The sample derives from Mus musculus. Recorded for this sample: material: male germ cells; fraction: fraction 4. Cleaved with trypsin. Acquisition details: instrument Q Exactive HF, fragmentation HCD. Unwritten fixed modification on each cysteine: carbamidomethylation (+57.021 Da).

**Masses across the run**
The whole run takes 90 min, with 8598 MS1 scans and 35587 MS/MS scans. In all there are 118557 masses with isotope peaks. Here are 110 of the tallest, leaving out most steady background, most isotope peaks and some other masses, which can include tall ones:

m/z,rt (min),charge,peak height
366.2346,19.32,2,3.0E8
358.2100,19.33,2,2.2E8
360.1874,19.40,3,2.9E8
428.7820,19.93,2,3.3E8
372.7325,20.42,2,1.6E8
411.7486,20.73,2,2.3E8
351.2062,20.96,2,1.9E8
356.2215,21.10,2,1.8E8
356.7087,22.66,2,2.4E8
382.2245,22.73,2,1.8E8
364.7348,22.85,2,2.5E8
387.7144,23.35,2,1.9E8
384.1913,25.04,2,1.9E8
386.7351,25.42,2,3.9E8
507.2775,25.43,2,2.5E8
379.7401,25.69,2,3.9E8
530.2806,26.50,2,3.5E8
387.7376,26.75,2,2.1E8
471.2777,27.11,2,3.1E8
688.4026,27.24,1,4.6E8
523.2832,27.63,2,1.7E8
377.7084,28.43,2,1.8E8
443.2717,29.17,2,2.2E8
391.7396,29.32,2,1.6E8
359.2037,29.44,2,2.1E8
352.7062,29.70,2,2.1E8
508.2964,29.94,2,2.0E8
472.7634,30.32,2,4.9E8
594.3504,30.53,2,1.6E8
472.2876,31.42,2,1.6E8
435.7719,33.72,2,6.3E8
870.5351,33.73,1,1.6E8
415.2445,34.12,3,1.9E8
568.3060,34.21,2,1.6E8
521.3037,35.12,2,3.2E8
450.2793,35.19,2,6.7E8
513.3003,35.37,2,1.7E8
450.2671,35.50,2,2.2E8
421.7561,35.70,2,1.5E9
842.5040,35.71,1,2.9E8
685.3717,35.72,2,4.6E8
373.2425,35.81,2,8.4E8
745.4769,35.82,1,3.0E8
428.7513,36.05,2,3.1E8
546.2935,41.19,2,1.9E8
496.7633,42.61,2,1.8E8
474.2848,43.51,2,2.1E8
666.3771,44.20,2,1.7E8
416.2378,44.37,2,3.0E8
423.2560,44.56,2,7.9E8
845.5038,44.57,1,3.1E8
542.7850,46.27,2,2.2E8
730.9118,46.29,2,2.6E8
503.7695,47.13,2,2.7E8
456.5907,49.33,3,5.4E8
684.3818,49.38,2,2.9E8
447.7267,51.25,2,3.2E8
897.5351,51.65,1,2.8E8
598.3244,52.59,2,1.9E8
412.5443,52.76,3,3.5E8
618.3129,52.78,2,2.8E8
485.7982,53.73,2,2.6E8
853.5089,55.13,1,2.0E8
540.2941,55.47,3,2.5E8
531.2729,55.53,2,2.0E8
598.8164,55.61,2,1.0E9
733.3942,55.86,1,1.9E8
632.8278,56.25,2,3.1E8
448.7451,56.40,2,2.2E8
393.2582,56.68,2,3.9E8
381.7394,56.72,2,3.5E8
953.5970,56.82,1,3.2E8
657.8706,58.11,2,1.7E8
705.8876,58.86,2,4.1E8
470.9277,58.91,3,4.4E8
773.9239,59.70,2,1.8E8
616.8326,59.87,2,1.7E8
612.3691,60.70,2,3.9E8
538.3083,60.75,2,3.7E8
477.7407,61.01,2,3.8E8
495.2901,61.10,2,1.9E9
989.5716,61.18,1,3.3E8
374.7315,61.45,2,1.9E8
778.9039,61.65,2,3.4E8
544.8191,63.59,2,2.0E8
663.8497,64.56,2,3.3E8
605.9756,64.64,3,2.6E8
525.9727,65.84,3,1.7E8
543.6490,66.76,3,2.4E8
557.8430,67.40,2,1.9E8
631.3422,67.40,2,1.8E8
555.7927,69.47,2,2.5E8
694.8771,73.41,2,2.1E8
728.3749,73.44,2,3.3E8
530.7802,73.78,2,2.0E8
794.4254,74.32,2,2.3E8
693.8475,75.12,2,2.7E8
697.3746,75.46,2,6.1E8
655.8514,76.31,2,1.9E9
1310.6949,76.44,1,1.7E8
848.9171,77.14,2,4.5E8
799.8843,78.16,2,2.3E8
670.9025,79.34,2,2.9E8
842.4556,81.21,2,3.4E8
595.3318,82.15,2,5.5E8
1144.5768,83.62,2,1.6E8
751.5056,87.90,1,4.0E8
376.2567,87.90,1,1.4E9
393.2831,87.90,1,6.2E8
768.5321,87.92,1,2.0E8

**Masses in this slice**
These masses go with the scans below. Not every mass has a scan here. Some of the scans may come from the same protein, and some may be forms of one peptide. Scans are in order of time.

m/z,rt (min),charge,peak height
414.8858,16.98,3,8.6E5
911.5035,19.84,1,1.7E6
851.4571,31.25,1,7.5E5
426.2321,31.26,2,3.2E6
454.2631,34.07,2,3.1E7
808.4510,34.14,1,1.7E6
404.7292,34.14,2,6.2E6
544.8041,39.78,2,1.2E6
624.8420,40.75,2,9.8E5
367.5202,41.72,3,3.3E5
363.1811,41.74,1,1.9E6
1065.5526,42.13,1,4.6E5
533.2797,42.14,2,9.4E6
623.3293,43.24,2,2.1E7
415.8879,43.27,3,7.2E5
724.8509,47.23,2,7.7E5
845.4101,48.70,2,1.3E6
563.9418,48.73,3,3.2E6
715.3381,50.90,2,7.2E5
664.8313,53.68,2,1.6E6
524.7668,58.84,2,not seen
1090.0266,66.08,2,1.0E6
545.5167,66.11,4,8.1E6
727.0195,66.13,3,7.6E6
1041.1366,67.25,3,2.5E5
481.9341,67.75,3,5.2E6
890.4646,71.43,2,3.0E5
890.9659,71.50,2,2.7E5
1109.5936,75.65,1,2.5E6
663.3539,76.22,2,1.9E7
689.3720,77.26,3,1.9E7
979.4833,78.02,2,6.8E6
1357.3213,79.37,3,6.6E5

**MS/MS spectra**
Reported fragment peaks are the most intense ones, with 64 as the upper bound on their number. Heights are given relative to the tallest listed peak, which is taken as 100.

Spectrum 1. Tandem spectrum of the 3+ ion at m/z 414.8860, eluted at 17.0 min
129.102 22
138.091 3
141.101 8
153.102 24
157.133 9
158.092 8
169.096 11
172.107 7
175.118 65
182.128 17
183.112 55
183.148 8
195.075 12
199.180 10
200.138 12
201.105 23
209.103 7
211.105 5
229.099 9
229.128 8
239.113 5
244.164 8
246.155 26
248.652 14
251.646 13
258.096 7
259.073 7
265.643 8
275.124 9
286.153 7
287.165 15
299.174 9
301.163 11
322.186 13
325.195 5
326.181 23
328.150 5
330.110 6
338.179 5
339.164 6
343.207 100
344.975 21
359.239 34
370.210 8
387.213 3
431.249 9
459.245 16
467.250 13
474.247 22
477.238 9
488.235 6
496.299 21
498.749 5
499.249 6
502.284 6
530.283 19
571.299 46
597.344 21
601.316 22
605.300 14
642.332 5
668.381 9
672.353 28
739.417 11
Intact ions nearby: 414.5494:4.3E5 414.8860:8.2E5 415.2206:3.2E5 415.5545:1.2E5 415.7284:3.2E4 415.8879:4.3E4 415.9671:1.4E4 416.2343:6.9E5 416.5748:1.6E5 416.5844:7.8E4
Best candidate: ALHHAAAPMPAR (0.99)
Peak identities: 141.101 internal-AP-CO, 157.133 a2, 158.092 y1-NH3, 169.096 internal-AP, 172.107 y3^2, 175.118 y1, 201.105 internal-PM-CO, 209.103 internal-HA, 229.099 internal-PM, 229.128 y2-NH3, 246.155 y2, 265.643 b5^2, 275.124 internal-HH, 286.153 y5^2, 301.163 b6^2, 322.186 b3, 325.195 y3-H2O, 326.181 y3-NH3, 343.207 y3, 431.249 a4, 459.245 b4, 474.247 y4, 499.249 b10^2, 502.284 a5, 530.283 b5, 571.299 y5, 601.316 b6, 642.332 y6, 672.353 b7

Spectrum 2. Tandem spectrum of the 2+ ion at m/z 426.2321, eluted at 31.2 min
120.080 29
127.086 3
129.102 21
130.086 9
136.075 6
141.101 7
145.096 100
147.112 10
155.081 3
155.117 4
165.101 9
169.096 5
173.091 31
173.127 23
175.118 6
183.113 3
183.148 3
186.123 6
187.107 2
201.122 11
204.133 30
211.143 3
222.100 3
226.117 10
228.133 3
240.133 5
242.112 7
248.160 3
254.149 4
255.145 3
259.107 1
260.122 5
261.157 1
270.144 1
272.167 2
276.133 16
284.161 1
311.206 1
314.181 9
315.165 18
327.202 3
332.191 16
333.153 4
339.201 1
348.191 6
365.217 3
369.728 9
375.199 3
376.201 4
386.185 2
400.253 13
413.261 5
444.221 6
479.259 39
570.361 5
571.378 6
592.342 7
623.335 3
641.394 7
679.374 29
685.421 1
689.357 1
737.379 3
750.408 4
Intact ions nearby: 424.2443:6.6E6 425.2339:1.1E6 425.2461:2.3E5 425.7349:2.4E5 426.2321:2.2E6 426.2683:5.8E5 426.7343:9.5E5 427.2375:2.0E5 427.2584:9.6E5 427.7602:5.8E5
Best candidate: TASIFQGK (0.99)
Peak identities: 120.080 immonium F, 129.102 y1-H2O, 130.086 y1-NH3, 145.096 a2, 147.112 y1, 155.081 b2-H2O, 173.091 b2, 173.127 internal-SI-CO, 183.113 internal-SI-H2O, 186.123 y2-H2O, 187.107 y2-NH3, 201.122 internal-SI, 204.133 y2, 240.133 y4^2, 242.112 b3-H2O, 260.122 b3, 261.157 internal-IF, 276.133 internal-FQ, 314.181 y3-H2O, 315.165 y3-NH3, 332.191 y3, 333.153 internal-FQG, 348.191 internal-SIF, 479.259 y4, 592.342 y5, 679.374 y6, 750.408 y7

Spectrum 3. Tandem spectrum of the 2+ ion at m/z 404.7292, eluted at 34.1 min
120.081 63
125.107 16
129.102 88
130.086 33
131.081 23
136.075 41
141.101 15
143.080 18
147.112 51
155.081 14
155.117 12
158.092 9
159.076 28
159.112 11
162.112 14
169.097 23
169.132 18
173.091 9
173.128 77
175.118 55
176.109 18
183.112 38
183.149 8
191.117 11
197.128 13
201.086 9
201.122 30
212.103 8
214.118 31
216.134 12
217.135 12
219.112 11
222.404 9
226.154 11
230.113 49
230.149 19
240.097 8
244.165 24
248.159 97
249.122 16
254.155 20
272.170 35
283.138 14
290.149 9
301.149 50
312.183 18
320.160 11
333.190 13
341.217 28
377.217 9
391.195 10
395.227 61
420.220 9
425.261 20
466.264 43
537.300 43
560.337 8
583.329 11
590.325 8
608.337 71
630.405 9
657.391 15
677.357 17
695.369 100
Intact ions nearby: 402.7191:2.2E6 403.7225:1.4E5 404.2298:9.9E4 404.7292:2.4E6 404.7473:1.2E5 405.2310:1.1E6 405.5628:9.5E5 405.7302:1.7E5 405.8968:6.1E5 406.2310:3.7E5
Best candidate: LSAAAFTK (0.99)
Peak identities: 120.081 immonium F, 129.102 y1-H2O, 130.086 y1-NH3, 131.081 internal-SA-CO, 143.080 internal-AA, 147.112 y1, 159.076 internal-SA, 173.128 a2, 183.112 b2-H2O, 191.117 internal-AF-CO, 201.122 b2, 212.103 internal-SAA-H2O, 214.118 internal-AAA, 219.112 internal-AF, 230.113 internal-SAA, 230.149 y2-H2O, 244.165 a3, 248.159 y2, 249.122 internal-FT, 290.149 internal-AAF, 301.149 internal-SAAA, 320.160 internal-AFT, 377.217 y3-H2O, 391.195 internal-AAFT, 395.227 y3, 466.264 y4, 537.300 y5, 590.325 y6-H2O, 608.337 y6, 677.357 y7-H2O, 695.369 y7

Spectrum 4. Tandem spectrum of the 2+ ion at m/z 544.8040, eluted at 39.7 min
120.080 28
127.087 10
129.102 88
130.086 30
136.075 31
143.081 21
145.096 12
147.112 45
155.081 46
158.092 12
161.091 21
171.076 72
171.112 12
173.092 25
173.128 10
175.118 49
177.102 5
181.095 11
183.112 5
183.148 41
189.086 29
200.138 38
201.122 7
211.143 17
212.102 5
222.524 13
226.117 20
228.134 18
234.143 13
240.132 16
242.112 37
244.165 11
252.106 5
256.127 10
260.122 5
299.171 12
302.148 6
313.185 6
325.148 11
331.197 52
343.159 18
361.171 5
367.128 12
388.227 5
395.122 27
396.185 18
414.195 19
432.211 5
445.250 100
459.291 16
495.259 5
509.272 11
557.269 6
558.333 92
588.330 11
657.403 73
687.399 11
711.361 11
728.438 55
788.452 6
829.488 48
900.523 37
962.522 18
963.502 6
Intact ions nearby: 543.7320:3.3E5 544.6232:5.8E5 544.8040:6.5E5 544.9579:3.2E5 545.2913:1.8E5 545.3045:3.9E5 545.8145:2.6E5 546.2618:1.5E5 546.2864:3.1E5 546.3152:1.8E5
Best candidate: STATAVLGAAAR (0.99)
Peak identities: 143.081 internal-AA, 145.096 internal-TA-CO, 155.081 internal-TA-H2O, 158.092 y1-NH3, 161.091 a2, 171.076 b2-H2O, 171.112 internal-AV, 173.092 internal-TA, 175.118 y1, 189.086 b2, 242.112 b3-H2O, 260.122 b3, 313.185 internal-LGAA, 343.159 b4-H2O, 361.171 b4, 388.227 y4, 414.195 b5-H2O, 432.211 b5, 445.250 y5, 558.333 y6, 657.403 y7, 728.438 y8, 829.488 y9, 900.523 y10
Probably mixed in: LPPGFSASSTVEKPSK, charge 3, m/z 544.62; its peaks: 147.112 y1, 211.143 b2, 234.143 y2, 331.197 y3, 459.291 y4, 588.330 y5, 687.399 y6, 788.452 y7

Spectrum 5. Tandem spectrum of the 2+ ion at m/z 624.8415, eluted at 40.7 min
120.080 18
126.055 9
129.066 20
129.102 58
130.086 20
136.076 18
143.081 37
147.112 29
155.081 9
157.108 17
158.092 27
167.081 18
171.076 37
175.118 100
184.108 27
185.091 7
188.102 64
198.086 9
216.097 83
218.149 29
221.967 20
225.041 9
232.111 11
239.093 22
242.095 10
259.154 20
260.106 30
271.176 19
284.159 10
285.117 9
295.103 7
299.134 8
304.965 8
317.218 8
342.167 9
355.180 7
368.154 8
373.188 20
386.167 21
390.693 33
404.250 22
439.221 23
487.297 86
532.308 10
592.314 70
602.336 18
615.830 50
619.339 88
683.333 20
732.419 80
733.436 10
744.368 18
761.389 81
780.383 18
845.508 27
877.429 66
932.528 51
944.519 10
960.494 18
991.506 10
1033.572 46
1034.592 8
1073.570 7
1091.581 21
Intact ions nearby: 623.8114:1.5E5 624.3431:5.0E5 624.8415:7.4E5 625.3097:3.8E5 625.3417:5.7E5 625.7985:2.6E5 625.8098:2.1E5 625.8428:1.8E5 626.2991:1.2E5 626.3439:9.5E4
Best candidate: NTTSLLSQSVAK (0.99)
Peak identities: 129.102 y1-H2O, 130.086 y1-NH3, 147.112 y1, 188.102 a2, 198.086 b2-H2O, 216.097 b2, 218.149 y2, 299.134 b3-H2O, 317.218 y3, 386.167 b4-H2O, 404.250 y4, 532.308 y5, 615.830 parent-H2O^2, 619.339 y6, 732.419 y7, 845.508 y8, 932.528 y9

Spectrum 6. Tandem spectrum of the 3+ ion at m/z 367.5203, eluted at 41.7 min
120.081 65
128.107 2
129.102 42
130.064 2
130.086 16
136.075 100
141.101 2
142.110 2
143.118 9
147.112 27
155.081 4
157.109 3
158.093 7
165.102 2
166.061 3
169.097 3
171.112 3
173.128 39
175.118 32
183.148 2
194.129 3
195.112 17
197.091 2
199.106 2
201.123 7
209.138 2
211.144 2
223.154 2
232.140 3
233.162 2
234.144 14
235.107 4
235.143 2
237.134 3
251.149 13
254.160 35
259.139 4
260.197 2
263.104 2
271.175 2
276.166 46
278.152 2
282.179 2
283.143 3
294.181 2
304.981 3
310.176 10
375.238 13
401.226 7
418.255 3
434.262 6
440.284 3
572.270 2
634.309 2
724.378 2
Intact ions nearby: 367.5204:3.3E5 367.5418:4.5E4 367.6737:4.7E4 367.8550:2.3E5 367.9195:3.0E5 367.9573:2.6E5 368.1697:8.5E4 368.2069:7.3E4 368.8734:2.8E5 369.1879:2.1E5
Best candidate: RPFQDFYK (0.95)
Peak identities: 120.081 immonium F, 129.102 y1-H2O, 130.086 y1-NH3, 136.075 immonium Y, 147.112 y1, 235.107 internal-DF-CO, 237.134 b2-NH3, 254.160 b2, 263.104 internal-DF, 310.176 y2, 401.226 b3, 572.270 y4

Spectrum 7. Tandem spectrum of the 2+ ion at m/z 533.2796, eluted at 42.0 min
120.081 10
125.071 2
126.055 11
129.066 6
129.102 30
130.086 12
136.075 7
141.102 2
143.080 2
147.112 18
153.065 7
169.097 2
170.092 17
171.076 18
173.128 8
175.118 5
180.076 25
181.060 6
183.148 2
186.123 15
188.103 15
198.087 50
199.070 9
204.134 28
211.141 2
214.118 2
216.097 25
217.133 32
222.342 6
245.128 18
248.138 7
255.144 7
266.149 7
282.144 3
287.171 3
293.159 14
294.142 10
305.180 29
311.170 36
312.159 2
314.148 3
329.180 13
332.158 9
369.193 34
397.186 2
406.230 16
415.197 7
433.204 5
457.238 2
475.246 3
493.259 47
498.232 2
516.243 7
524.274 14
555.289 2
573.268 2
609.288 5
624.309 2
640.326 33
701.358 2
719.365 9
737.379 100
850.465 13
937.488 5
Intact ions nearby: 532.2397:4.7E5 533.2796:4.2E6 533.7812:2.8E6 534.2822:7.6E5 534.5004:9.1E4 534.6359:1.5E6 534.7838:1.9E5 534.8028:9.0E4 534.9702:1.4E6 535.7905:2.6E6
Best candidate: QSLPFSTTGK (0.99)
Peak identities: 120.081 immonium F, 129.102 y1-H2O, 130.086 y1-NH3, 147.112 y1, 183.148 internal-LP-CO, 186.123 y2-H2O, 188.103 a2, 198.087 b2-H2O, 199.070 b2-NH3, 204.134 y2, 211.141 internal-LP, 216.097 b2, 217.133 internal-PF-CO, 245.128 internal-PF, 287.171 y3-H2O, 305.180 y3, 311.170 b3-H2O, 314.148 internal-PFS-H2O, 329.180 b3, 332.158 internal-PFS, 369.193 y7^2, 406.230 y4, 433.204 internal-PFST, 475.246 y5-H2O, 493.259 y5, 524.274 parent-H2O^2, 555.289 b5-H2O, 640.326 y6, 719.365 y7-H2O, 737.379 y7, 850.465 y8, 937.488 y9

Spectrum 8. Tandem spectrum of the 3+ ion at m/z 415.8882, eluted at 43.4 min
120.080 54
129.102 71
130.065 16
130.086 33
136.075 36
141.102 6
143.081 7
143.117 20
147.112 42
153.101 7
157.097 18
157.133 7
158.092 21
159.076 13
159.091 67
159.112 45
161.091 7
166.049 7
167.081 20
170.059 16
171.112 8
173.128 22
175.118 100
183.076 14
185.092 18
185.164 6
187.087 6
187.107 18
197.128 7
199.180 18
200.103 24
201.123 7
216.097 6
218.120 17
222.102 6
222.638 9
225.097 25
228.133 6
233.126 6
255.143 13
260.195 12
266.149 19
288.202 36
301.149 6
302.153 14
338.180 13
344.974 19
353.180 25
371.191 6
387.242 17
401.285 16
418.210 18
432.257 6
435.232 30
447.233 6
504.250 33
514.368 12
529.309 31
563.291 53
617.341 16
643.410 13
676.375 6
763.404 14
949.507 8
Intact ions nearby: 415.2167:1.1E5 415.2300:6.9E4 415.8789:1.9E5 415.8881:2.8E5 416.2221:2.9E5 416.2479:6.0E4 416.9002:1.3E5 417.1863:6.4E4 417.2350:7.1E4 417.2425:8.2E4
Best candidate: AQPSVSLGAPYR (0.99)
Peak identities: 136.075 immonium Y, 158.092 y1-NH3, 175.118 y1, 183.076 b2-NH3, 200.103 b2, 218.120 y3^2, 338.180 y2, 371.191 internal-PSVS, 418.210 y3-NH3, 435.232 y3, 563.291 y5, 676.375 y6, 763.404 y7, 949.507 y9

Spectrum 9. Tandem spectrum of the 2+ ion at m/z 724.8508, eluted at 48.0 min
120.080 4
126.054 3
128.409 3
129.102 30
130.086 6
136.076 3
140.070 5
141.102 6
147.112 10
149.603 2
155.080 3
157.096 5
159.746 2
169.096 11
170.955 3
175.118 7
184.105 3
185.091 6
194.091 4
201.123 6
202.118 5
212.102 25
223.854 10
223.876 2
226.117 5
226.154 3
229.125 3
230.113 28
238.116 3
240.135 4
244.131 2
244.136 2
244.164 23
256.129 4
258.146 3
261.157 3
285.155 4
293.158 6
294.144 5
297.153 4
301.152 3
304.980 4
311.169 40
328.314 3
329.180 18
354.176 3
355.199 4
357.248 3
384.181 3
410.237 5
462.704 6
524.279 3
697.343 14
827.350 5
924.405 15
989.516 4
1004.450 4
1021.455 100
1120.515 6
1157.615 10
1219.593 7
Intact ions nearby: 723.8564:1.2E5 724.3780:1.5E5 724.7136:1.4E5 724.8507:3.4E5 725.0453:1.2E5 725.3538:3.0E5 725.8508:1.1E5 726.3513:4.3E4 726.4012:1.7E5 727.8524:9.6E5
Best candidate: QTVVPPPMCTYR (0.99)
Peak identities: 136.076 immonium Y, 175.118 y1, 201.123 internal-TV, 202.118 a2, 212.102 b2-H2O, 230.113 b2, 311.169 b3-H2O, 329.180 b3, 410.237 b4-H2O, 462.704 y7^2, 827.350 y6, 924.405 y7, 1021.455 y8, 1120.515 y9, 1219.593 y10

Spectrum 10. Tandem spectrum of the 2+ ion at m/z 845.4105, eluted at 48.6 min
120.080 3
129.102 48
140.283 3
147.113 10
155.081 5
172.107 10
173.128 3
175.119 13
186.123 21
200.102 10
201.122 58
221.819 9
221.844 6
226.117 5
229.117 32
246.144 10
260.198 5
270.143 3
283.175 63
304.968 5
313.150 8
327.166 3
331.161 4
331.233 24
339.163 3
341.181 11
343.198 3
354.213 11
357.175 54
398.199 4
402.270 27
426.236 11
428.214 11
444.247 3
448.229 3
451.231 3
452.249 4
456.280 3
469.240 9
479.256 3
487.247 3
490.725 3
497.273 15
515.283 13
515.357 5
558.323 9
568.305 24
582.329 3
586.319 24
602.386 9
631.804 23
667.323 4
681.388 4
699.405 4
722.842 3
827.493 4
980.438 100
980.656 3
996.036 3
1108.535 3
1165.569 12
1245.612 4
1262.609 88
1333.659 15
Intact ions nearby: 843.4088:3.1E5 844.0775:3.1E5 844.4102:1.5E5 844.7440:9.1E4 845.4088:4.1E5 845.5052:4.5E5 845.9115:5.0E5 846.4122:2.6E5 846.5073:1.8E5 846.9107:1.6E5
Best candidate: DIQAPGKPQCFCLR (0.99)
Peak identities: 120.080 immonium F, 155.081 internal-PG, 172.107 internal-QA-CO, 175.119 y1, 186.123 internal-GK, 200.102 internal-QA, 201.122 a2, 226.117 internal-PQ, 229.117 b2, 283.175 internal-PGK, 339.163 b3-H2O, 354.213 internal-KPQ, 357.175 b3, 428.214 b4, 448.229 y3, 490.725 y7^2, 631.804 y10^2, 667.323 y11^2, 722.842 y12-NH3^2, 980.438 y7, 1108.535 y8, 1165.569 y9, 1262.609 y10, 1333.659 y11

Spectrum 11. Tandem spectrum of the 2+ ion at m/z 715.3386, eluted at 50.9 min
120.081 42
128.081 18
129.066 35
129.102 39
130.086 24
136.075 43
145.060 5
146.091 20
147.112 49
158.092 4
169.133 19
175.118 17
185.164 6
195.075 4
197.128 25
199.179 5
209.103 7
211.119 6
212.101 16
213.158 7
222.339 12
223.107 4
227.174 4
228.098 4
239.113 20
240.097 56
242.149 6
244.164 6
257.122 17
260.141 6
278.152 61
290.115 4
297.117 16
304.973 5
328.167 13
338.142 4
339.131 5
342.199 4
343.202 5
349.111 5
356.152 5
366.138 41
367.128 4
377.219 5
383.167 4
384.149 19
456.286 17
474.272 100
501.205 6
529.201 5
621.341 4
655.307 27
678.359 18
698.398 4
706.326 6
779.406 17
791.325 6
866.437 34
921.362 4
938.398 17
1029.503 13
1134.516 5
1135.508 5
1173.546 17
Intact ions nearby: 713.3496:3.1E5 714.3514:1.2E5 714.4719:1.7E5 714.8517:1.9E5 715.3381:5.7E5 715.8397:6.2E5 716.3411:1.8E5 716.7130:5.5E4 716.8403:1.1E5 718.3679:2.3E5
Best candidate: QQGSYSTGFPVMK (0.99)
Peak identities: 120.081 immonium F, 129.102 y1-H2O, 130.086 y1-NH3, 136.075 immonium Y, 145.060 internal-GS, 147.112 y1, 169.133 internal-PV-CO, 197.128 internal-PV, 239.113 b2-H2O, 240.097 b2-NH3, 257.122 b2, 260.141 y2-H2O, 278.152 y2, 297.117 b3-NH3, 328.167 internal-PVM, 377.219 y3, 383.167 b4-H2O, 384.149 b4-NH3, 474.272 y4, 621.341 y5, 678.359 y6, 706.326 parent-H2O^2, 779.406 y7, 791.325 b8-H2O, 866.437 y8, 938.398 b9-H2O, 1029.503 y9, 1134.516 b11-H2O, 1135.508 b11-NH3, 1173.546 y11

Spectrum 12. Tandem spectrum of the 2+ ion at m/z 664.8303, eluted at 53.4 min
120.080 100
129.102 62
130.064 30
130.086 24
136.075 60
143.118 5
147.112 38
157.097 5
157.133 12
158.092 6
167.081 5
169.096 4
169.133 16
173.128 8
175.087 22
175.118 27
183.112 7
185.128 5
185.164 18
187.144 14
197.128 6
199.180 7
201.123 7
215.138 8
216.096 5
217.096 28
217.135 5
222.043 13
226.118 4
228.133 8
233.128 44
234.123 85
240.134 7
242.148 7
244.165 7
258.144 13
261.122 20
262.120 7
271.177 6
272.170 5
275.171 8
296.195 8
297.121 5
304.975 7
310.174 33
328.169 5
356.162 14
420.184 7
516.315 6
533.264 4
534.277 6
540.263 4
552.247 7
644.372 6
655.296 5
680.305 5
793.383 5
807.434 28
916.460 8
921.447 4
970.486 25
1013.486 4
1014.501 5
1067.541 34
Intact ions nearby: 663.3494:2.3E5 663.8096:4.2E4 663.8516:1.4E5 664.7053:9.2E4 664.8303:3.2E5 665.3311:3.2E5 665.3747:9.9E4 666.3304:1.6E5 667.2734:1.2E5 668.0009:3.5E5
Best candidate: NFPYYQQLQK (0.99)
Peak identities: 120.080 immonium F, 129.102 y1-H2O, 130.086 y1-NH3, 136.075 immonium Y, 147.112 y1, 233.128 internal-PY-CO, 234.123 a2, 242.148 internal-QL, 258.144 y2-NH3, 261.122 internal-PY, 262.120 b2, 275.171 y2, 420.184 internal-YQQ, 516.315 y4, 534.277 y8^2, 552.247 internal-PYYQ, 644.372 y5, 680.305 internal-PYYQQ, 793.383 internal-PYYQQL, 807.434 y6, 970.486 y7, 1067.541 y8

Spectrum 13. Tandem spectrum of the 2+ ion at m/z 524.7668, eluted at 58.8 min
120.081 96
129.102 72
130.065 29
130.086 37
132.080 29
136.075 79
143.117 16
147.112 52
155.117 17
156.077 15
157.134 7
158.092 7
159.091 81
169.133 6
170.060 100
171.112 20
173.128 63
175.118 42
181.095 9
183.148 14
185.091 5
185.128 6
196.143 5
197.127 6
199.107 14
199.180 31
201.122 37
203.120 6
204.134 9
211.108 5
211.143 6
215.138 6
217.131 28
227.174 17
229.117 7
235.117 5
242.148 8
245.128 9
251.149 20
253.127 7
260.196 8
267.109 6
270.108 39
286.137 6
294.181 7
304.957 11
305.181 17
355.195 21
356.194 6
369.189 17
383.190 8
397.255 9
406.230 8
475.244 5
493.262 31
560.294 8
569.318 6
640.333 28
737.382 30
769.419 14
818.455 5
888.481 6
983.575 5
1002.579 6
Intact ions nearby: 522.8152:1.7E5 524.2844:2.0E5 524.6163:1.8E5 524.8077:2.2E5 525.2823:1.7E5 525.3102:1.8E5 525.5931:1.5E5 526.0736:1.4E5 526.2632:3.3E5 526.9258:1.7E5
Compared with scan 7, this peptide measures about 17.03 Da lighter. Shared peaks include that scan's y1, y2, y3, y4, y5, y6 and y7.
Best candidate: (pyro)-QSLPFSTTGK (0.99)
Peak identities: 120.081 immonium F, 129.102 y1-H2O, 130.086 y1-NH3, 147.112 y1, 204.134 y2, 305.181 y3, 406.230 y4, 493.262 y5, 640.333 y6, 737.382 y7

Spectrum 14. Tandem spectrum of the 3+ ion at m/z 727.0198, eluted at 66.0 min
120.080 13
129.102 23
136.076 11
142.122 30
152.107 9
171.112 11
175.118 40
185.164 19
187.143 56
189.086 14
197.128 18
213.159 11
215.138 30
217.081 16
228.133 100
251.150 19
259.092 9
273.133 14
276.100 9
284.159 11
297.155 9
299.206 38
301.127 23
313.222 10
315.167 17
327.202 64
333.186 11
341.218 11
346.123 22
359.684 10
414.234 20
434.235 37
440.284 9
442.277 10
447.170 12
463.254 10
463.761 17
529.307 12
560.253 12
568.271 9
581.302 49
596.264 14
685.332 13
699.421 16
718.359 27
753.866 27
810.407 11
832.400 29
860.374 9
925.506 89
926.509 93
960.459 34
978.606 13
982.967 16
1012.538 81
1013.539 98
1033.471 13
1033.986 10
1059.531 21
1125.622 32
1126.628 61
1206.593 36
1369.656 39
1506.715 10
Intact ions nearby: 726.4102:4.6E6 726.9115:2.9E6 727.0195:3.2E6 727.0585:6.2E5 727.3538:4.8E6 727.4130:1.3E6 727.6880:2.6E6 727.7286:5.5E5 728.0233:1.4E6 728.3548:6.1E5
Best candidate: ITSEELHYFVQNHFTSAR (0.99)
Peak identities: 120.080 immonium F, 136.076 immonium Y, 175.118 y1, 187.143 a2, 197.128 b2-H2O, 215.138 b2, 284.159 b3-H2O, 333.186 y3, 346.123 internal-SEE, 359.684 y6^2, 434.235 y4, 447.170 internal-TSEE, 560.253 b5, 581.302 y5, 685.332 y11^2, 718.359 y6, 753.866 y12^2, 832.400 y7, 960.459 y8, 982.967 y16^2, 1059.531 y9, 1206.593 y10, 1369.656 y11, 1506.715 y12
Probably mixed in: GGLVISPEGLSPAVR, charge 2, m/z 726.41; its peaks: 228.133 b3, 327.202 b4, 440.284 b5, 442.277 y4, 529.307 y5, 925.506 y9, 1012.538 y10, 1125.622 y11

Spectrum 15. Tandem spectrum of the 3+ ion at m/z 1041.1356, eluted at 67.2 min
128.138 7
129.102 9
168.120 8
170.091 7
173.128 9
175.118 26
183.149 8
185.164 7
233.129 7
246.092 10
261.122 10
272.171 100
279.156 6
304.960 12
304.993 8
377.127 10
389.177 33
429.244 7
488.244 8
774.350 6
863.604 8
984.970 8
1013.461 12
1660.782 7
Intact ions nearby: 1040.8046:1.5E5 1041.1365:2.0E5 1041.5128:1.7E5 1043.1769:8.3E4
Best candidate: unassigned

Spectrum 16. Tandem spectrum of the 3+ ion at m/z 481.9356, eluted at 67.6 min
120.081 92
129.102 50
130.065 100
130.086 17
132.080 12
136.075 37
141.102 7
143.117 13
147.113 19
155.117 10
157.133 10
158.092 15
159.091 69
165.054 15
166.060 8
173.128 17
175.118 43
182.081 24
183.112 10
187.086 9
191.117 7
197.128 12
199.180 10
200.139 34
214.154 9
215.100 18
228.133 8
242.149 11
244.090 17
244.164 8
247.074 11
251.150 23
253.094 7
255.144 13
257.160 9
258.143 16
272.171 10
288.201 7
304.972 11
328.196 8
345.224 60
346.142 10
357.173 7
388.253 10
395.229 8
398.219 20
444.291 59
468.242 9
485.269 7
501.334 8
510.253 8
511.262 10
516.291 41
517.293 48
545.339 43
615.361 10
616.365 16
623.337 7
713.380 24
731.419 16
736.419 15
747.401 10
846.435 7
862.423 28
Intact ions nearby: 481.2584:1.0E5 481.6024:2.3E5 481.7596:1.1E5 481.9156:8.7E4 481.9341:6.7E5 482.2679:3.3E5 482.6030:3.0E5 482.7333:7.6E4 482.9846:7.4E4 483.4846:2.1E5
Best candidate: KLDQLDWTVGLR (0.99)
Peak identities: 158.092 y1-NH3, 159.091 immonium W, 175.118 y1, 258.143 internal-TVG, 288.201 y2, 328.196 y3-NH3, 345.224 y3, 357.173 internal-LDQ, 444.291 y4, 468.242 b4-NH3, 485.269 b4, 545.339 y5, 713.380 b6, 731.419 y6, 846.435 y7

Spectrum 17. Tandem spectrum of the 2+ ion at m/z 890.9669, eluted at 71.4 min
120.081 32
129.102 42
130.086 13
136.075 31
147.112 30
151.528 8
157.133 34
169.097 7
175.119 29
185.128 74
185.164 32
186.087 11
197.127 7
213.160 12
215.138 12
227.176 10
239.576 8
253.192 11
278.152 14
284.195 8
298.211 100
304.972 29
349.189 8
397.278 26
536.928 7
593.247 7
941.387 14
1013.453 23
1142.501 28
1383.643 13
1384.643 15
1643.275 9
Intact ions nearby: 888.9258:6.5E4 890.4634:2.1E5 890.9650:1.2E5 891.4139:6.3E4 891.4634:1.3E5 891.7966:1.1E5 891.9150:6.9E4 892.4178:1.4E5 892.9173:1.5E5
Best candidate: ALLVLQESSNQTFAMK with an M+1 precursor (0.99)
Peak identities: 120.081 immonium F, 129.102 y1-H2O, 130.086 y1-NH3, 147.112 y1, 157.133 a2, 185.128 b2, 185.164 internal-LV-CO, 213.160 internal-LV, 227.176 internal-LL, 278.152 y2, 298.211 b3, 349.189 y3, 397.278 b4, 1142.501 y10, 1383.643 y12, 1384.643 y12 M+1

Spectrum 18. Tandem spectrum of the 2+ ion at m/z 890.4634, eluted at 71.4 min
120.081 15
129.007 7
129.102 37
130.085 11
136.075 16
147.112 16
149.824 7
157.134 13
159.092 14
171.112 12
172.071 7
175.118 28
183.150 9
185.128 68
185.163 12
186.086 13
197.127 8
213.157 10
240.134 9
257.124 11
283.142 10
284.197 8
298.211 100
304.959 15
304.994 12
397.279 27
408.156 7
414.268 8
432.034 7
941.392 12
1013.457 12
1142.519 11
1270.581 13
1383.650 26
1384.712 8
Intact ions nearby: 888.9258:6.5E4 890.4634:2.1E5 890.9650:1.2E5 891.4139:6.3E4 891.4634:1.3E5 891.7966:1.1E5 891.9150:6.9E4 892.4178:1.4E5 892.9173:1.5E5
Best candidate: ALLVLQESSNQTFAMK (0.90)
Peak identities: 120.081 immonium F, 129.102 y1-H2O, 130.085 y1-NH3, 147.112 y1, 157.134 a2, 185.128 b2, 185.163 internal-LV-CO, 213.157 internal-LV, 298.211 b3, 397.279 b4, 1142.519 y10, 1383.650 y12

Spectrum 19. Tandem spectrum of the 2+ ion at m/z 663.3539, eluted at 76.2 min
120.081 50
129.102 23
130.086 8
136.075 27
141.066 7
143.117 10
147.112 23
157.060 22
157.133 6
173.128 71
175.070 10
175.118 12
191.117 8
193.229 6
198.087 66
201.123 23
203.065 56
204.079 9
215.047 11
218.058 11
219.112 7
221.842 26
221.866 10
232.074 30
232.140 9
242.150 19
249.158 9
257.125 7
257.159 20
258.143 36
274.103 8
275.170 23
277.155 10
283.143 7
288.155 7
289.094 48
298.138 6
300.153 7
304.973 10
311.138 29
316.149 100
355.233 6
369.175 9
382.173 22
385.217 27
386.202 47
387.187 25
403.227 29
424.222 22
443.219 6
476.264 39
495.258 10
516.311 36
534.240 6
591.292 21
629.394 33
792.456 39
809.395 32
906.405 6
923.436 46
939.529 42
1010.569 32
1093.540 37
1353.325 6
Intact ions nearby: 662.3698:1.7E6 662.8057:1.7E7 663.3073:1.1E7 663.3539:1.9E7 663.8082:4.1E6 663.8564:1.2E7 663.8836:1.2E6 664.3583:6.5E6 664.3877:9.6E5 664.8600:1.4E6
Best candidate: SDLAFYLLQQK (0.99)
Peak identities: 120.081 immonium F, 129.102 y1-H2O, 130.086 y1-NH3, 136.075 immonium Y, 147.112 y1, 175.070 a2, 191.117 internal-AF-CO, 203.065 b2, 219.112 internal-AF, 242.150 internal-LQ, 249.158 internal-YL-CO, 257.125 internal-QQ, 257.159 y2-H2O, 258.143 y2-NH3, 275.170 y2, 277.155 internal-YL, 283.143 internal-FY-CO, 288.155 a3, 298.138 b3-H2O, 300.153 internal-DLA, 311.138 internal-FY, 316.149 b3, 355.233 internal-LLQ, 369.175 b4-H2O, 382.173 internal-AFY, 385.217 y3-H2O, 386.202 y3-NH3, 387.187 b4, 403.227 y3, 424.222 internal-FYL, 495.258 internal-LAFY, 516.311 y4, 629.394 y5, 792.456 y6, 939.529 y7, 1010.569 y8
Probably mixed in: ACGLNFADLMGR, charge 2, m/z 662.81; its peaks: 175.118 y1, 232.074 b2, 232.140 y2, 289.094 b3, 476.264 y4, 591.292 y5, 809.395 y7, 923.436 y8, 1093.540 y10

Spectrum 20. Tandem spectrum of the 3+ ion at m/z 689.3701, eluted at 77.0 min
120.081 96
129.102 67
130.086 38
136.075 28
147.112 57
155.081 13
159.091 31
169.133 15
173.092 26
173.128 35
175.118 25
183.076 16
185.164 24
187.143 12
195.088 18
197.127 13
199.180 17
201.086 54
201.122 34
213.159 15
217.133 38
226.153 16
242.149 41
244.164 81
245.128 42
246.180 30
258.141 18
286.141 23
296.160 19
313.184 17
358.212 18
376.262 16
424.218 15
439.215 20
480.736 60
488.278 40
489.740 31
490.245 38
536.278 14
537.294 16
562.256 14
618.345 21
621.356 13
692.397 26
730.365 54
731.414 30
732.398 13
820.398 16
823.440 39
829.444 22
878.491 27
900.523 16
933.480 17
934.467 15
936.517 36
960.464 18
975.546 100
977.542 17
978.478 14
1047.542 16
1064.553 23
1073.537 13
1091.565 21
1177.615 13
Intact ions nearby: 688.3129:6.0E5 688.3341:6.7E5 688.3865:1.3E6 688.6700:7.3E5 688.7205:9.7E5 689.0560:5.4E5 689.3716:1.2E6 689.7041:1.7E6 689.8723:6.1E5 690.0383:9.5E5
Best candidate: N(deam)GLLHGHFTLPFLKDEVK (0.98)
Peak identities: 120.081 immonium F, 129.102 y1-H2O, 130.086 y1-NH3, 147.112 y1, 195.088 internal-HG, 217.133 internal-PF-CO, 245.128 internal-PF, 246.180 y2, 258.141 a3, 286.141 b3, 358.212 internal-LPF, 439.215 b8^2, 480.736 b9-H2O^2, 488.278 y8^2, 489.740 b9^2, 490.245 y4, 536.278 b5, 618.345 y5, 730.365 b7, 878.491 y7, 960.464 b9-H2O, 975.546 y8, 978.478 b9, 1073.537 b10-H2O, 1091.565 b10

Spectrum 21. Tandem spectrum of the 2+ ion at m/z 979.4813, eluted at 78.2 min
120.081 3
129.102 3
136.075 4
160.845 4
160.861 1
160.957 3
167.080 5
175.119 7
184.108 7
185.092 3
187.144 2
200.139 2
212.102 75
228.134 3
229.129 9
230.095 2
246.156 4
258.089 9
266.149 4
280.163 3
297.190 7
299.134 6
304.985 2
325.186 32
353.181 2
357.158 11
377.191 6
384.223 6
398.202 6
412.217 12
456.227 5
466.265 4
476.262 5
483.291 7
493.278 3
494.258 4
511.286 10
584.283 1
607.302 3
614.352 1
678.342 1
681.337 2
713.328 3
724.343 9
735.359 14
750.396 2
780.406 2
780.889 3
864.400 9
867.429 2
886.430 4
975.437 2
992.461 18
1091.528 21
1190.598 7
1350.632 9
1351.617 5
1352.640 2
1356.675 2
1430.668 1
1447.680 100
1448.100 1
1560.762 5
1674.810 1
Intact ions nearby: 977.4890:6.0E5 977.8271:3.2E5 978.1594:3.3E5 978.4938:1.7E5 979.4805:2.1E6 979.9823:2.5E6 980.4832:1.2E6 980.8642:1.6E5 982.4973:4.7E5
Best candidate: VSPNLPCVVQEGAMVMAR (0.99)
Peak identities: 167.080 internal-SP-H2O, 175.119 y1, 184.108 internal-PN-CO, 185.092 internal-SP, 200.139 internal-NL-CO, 212.102 internal-PN, 228.134 internal-NL, 229.129 y2-NH3, 230.095 internal-PC-CO, 246.156 y2, 258.089 internal-PC, 266.149 b3-H2O, 299.134 internal-SPN, 325.186 internal-PNL, 357.158 internal-PCV, 377.191 y3, 398.202 b4, 412.217 internal-SPNL, 456.227 internal-PCVV, 476.262 y4, 483.291 a5, 493.278 b5-H2O, 494.258 b5-NH3, 511.286 b5, 584.283 internal-PCVVQ, 607.302 y5, 678.342 y6, 681.337 internal-PNLPCV, 713.328 internal-PCVVQE, 724.343 y13^2, 735.359 y7, 780.889 y14^2, 864.400 y8, 867.429 b8, 886.430 y16^2, 975.437 y9-NH3, 992.461 y9, 1091.528 y10, 1190.598 y11, 1350.632 y12, 1430.668 y13-NH3, 1447.680 y13, 1560.762 y14, 1674.810 y15

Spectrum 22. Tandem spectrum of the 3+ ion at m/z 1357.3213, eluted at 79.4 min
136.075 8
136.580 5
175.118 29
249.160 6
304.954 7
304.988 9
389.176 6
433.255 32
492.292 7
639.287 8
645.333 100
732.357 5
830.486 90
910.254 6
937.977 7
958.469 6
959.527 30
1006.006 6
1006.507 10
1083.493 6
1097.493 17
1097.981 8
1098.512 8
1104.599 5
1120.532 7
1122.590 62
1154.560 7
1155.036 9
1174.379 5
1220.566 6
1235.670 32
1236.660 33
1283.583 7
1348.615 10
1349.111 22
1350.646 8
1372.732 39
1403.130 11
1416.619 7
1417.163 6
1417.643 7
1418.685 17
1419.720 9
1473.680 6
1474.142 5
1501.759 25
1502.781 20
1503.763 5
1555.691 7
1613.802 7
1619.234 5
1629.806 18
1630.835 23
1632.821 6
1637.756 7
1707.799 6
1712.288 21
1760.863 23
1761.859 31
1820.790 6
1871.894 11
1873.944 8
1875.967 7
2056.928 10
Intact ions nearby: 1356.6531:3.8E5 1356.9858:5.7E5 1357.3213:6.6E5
Best candidate: LYRPDSPQYQAVSMAYGEHLMQEHLYEPAGLVFAR with an M+3 precursor (0.99)
Peak identities: 136.075 immonium Y, 175.118 y1, 249.160 a2, 389.176 internal-PQY, 433.255 b3, 492.292 y4, 645.333 b5, 732.357 b6, 830.486 y8, 959.527 y9, 1006.006 y17^2, 1006.507 y17^2 M+1, 1097.493 b19^2, 1104.599 y10-H2O, 1120.532 b9, 1122.590 y10, 1235.670 y11, 1283.583 b22^2, 1350.646 parent-NH3^3, 1372.732 y12, 1416.619 b24^2, 1418.685 b12, 1501.759 y13, 1619.234 b27^2, 1629.806 y14, 1707.799 b15, 1760.863 y15, 1761.859 y15 M+1, 1873.944 y16, 2056.928 b18

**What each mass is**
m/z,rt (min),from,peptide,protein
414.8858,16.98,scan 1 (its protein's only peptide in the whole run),ALHHAAAPMPAR,Tp53inp2 (rests on one peptide)
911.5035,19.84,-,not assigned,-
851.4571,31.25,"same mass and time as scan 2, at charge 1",TASIFQGK,Zyg11a
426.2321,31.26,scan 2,TASIFQGK,Zyg11a
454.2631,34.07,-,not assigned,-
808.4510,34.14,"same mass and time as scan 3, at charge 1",LSAAAFTK,Zyg11a
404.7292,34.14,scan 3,LSAAAFTK,Zyg11a
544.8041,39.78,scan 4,STATAVLGAAAR,Tdrd5
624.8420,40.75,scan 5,NTTSLLSQSVAK,Uqcrc2
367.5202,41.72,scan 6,RPFQDFYK,Myo10
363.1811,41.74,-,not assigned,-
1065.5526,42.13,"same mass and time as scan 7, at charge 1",QSLPFSTTGK,Elp1
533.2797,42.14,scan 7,QSLPFSTTGK,Elp1
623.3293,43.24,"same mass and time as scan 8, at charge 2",AQPSVSLGAPYR,Rbm14
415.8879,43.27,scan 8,AQPSVSLGAPYR,Rbm14
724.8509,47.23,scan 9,QTVVPPPMCTYR,Elp1
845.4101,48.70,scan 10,DIQAPGKPQCFCLR,Elp1
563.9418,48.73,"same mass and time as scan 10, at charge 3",DIQAPGKPQCFCLR,Elp1
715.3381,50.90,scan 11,QQGSYSTGFPVMK,Tdrd5
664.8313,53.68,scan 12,NFPYYQQLQK,Zyg11a
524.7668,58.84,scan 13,(pyro)-QSLPFSTTGK,Elp1
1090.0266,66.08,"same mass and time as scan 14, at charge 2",ITSEELHYFVQNHFTSAR,Uqcrc2
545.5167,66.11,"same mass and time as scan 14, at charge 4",ITSEELHYFVQNHFTSAR,Uqcrc2
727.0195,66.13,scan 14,ITSEELHYFVQNHFTSAR,Uqcrc2
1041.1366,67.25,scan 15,not assigned,-
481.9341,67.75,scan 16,KLDQLDWTVGLR,Gemin4
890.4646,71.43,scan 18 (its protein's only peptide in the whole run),ALLVLQESSNQTFAMK,Nek3 (rests on one peptide)
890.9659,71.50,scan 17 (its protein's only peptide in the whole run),ALLVLQESSNQTFAMK with an M+1 precursor,Nek3 (rests on one peptide)
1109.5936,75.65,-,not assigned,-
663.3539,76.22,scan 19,SDLAFYLLQQK,Zyg11a
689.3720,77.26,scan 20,N(deam)GLLHGHFTLPFLKDEVK,Elp1
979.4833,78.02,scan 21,VSPNLPCVVQEGAMVMAR,Pycr3
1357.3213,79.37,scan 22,LYRPDSPQYQAVSMAYGEHLMQEHLYEPAGLVFAR with an M+3 precursor,Elp1

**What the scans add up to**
- Scans 2, 3, 12 and 19: 4 peptides of Protein zyg-11 homolog A (Zyg11a, A2BFL2). These scans cover residues 11-18, 32-39, 190-200 and 355-364 of its 627 residues.
- Scans 4 and 11: 2 peptides of Tudor domain-containing protein 5 (Tdrd5, Q5VCS6). These scans cover residues 220-232 and 1002-1013 of its 1040 residues.
- Scans 5 and 14: 2 peptides of Cytochrome b-c1 complex subunit 2, mitochondrial (Uqcrc2, Q9DB77). These scans cover residues 200-217 and 304-315 of its 453 residues.
- Scans 7, 9, 10, 13, 20 and 22: 5 peptides of Elongator complex protein 1 (Elp1, Q7TT37). These scans cover residues 14-27, 271-288, 334-343, 406-417 and 978-1012 of its 1333 residues.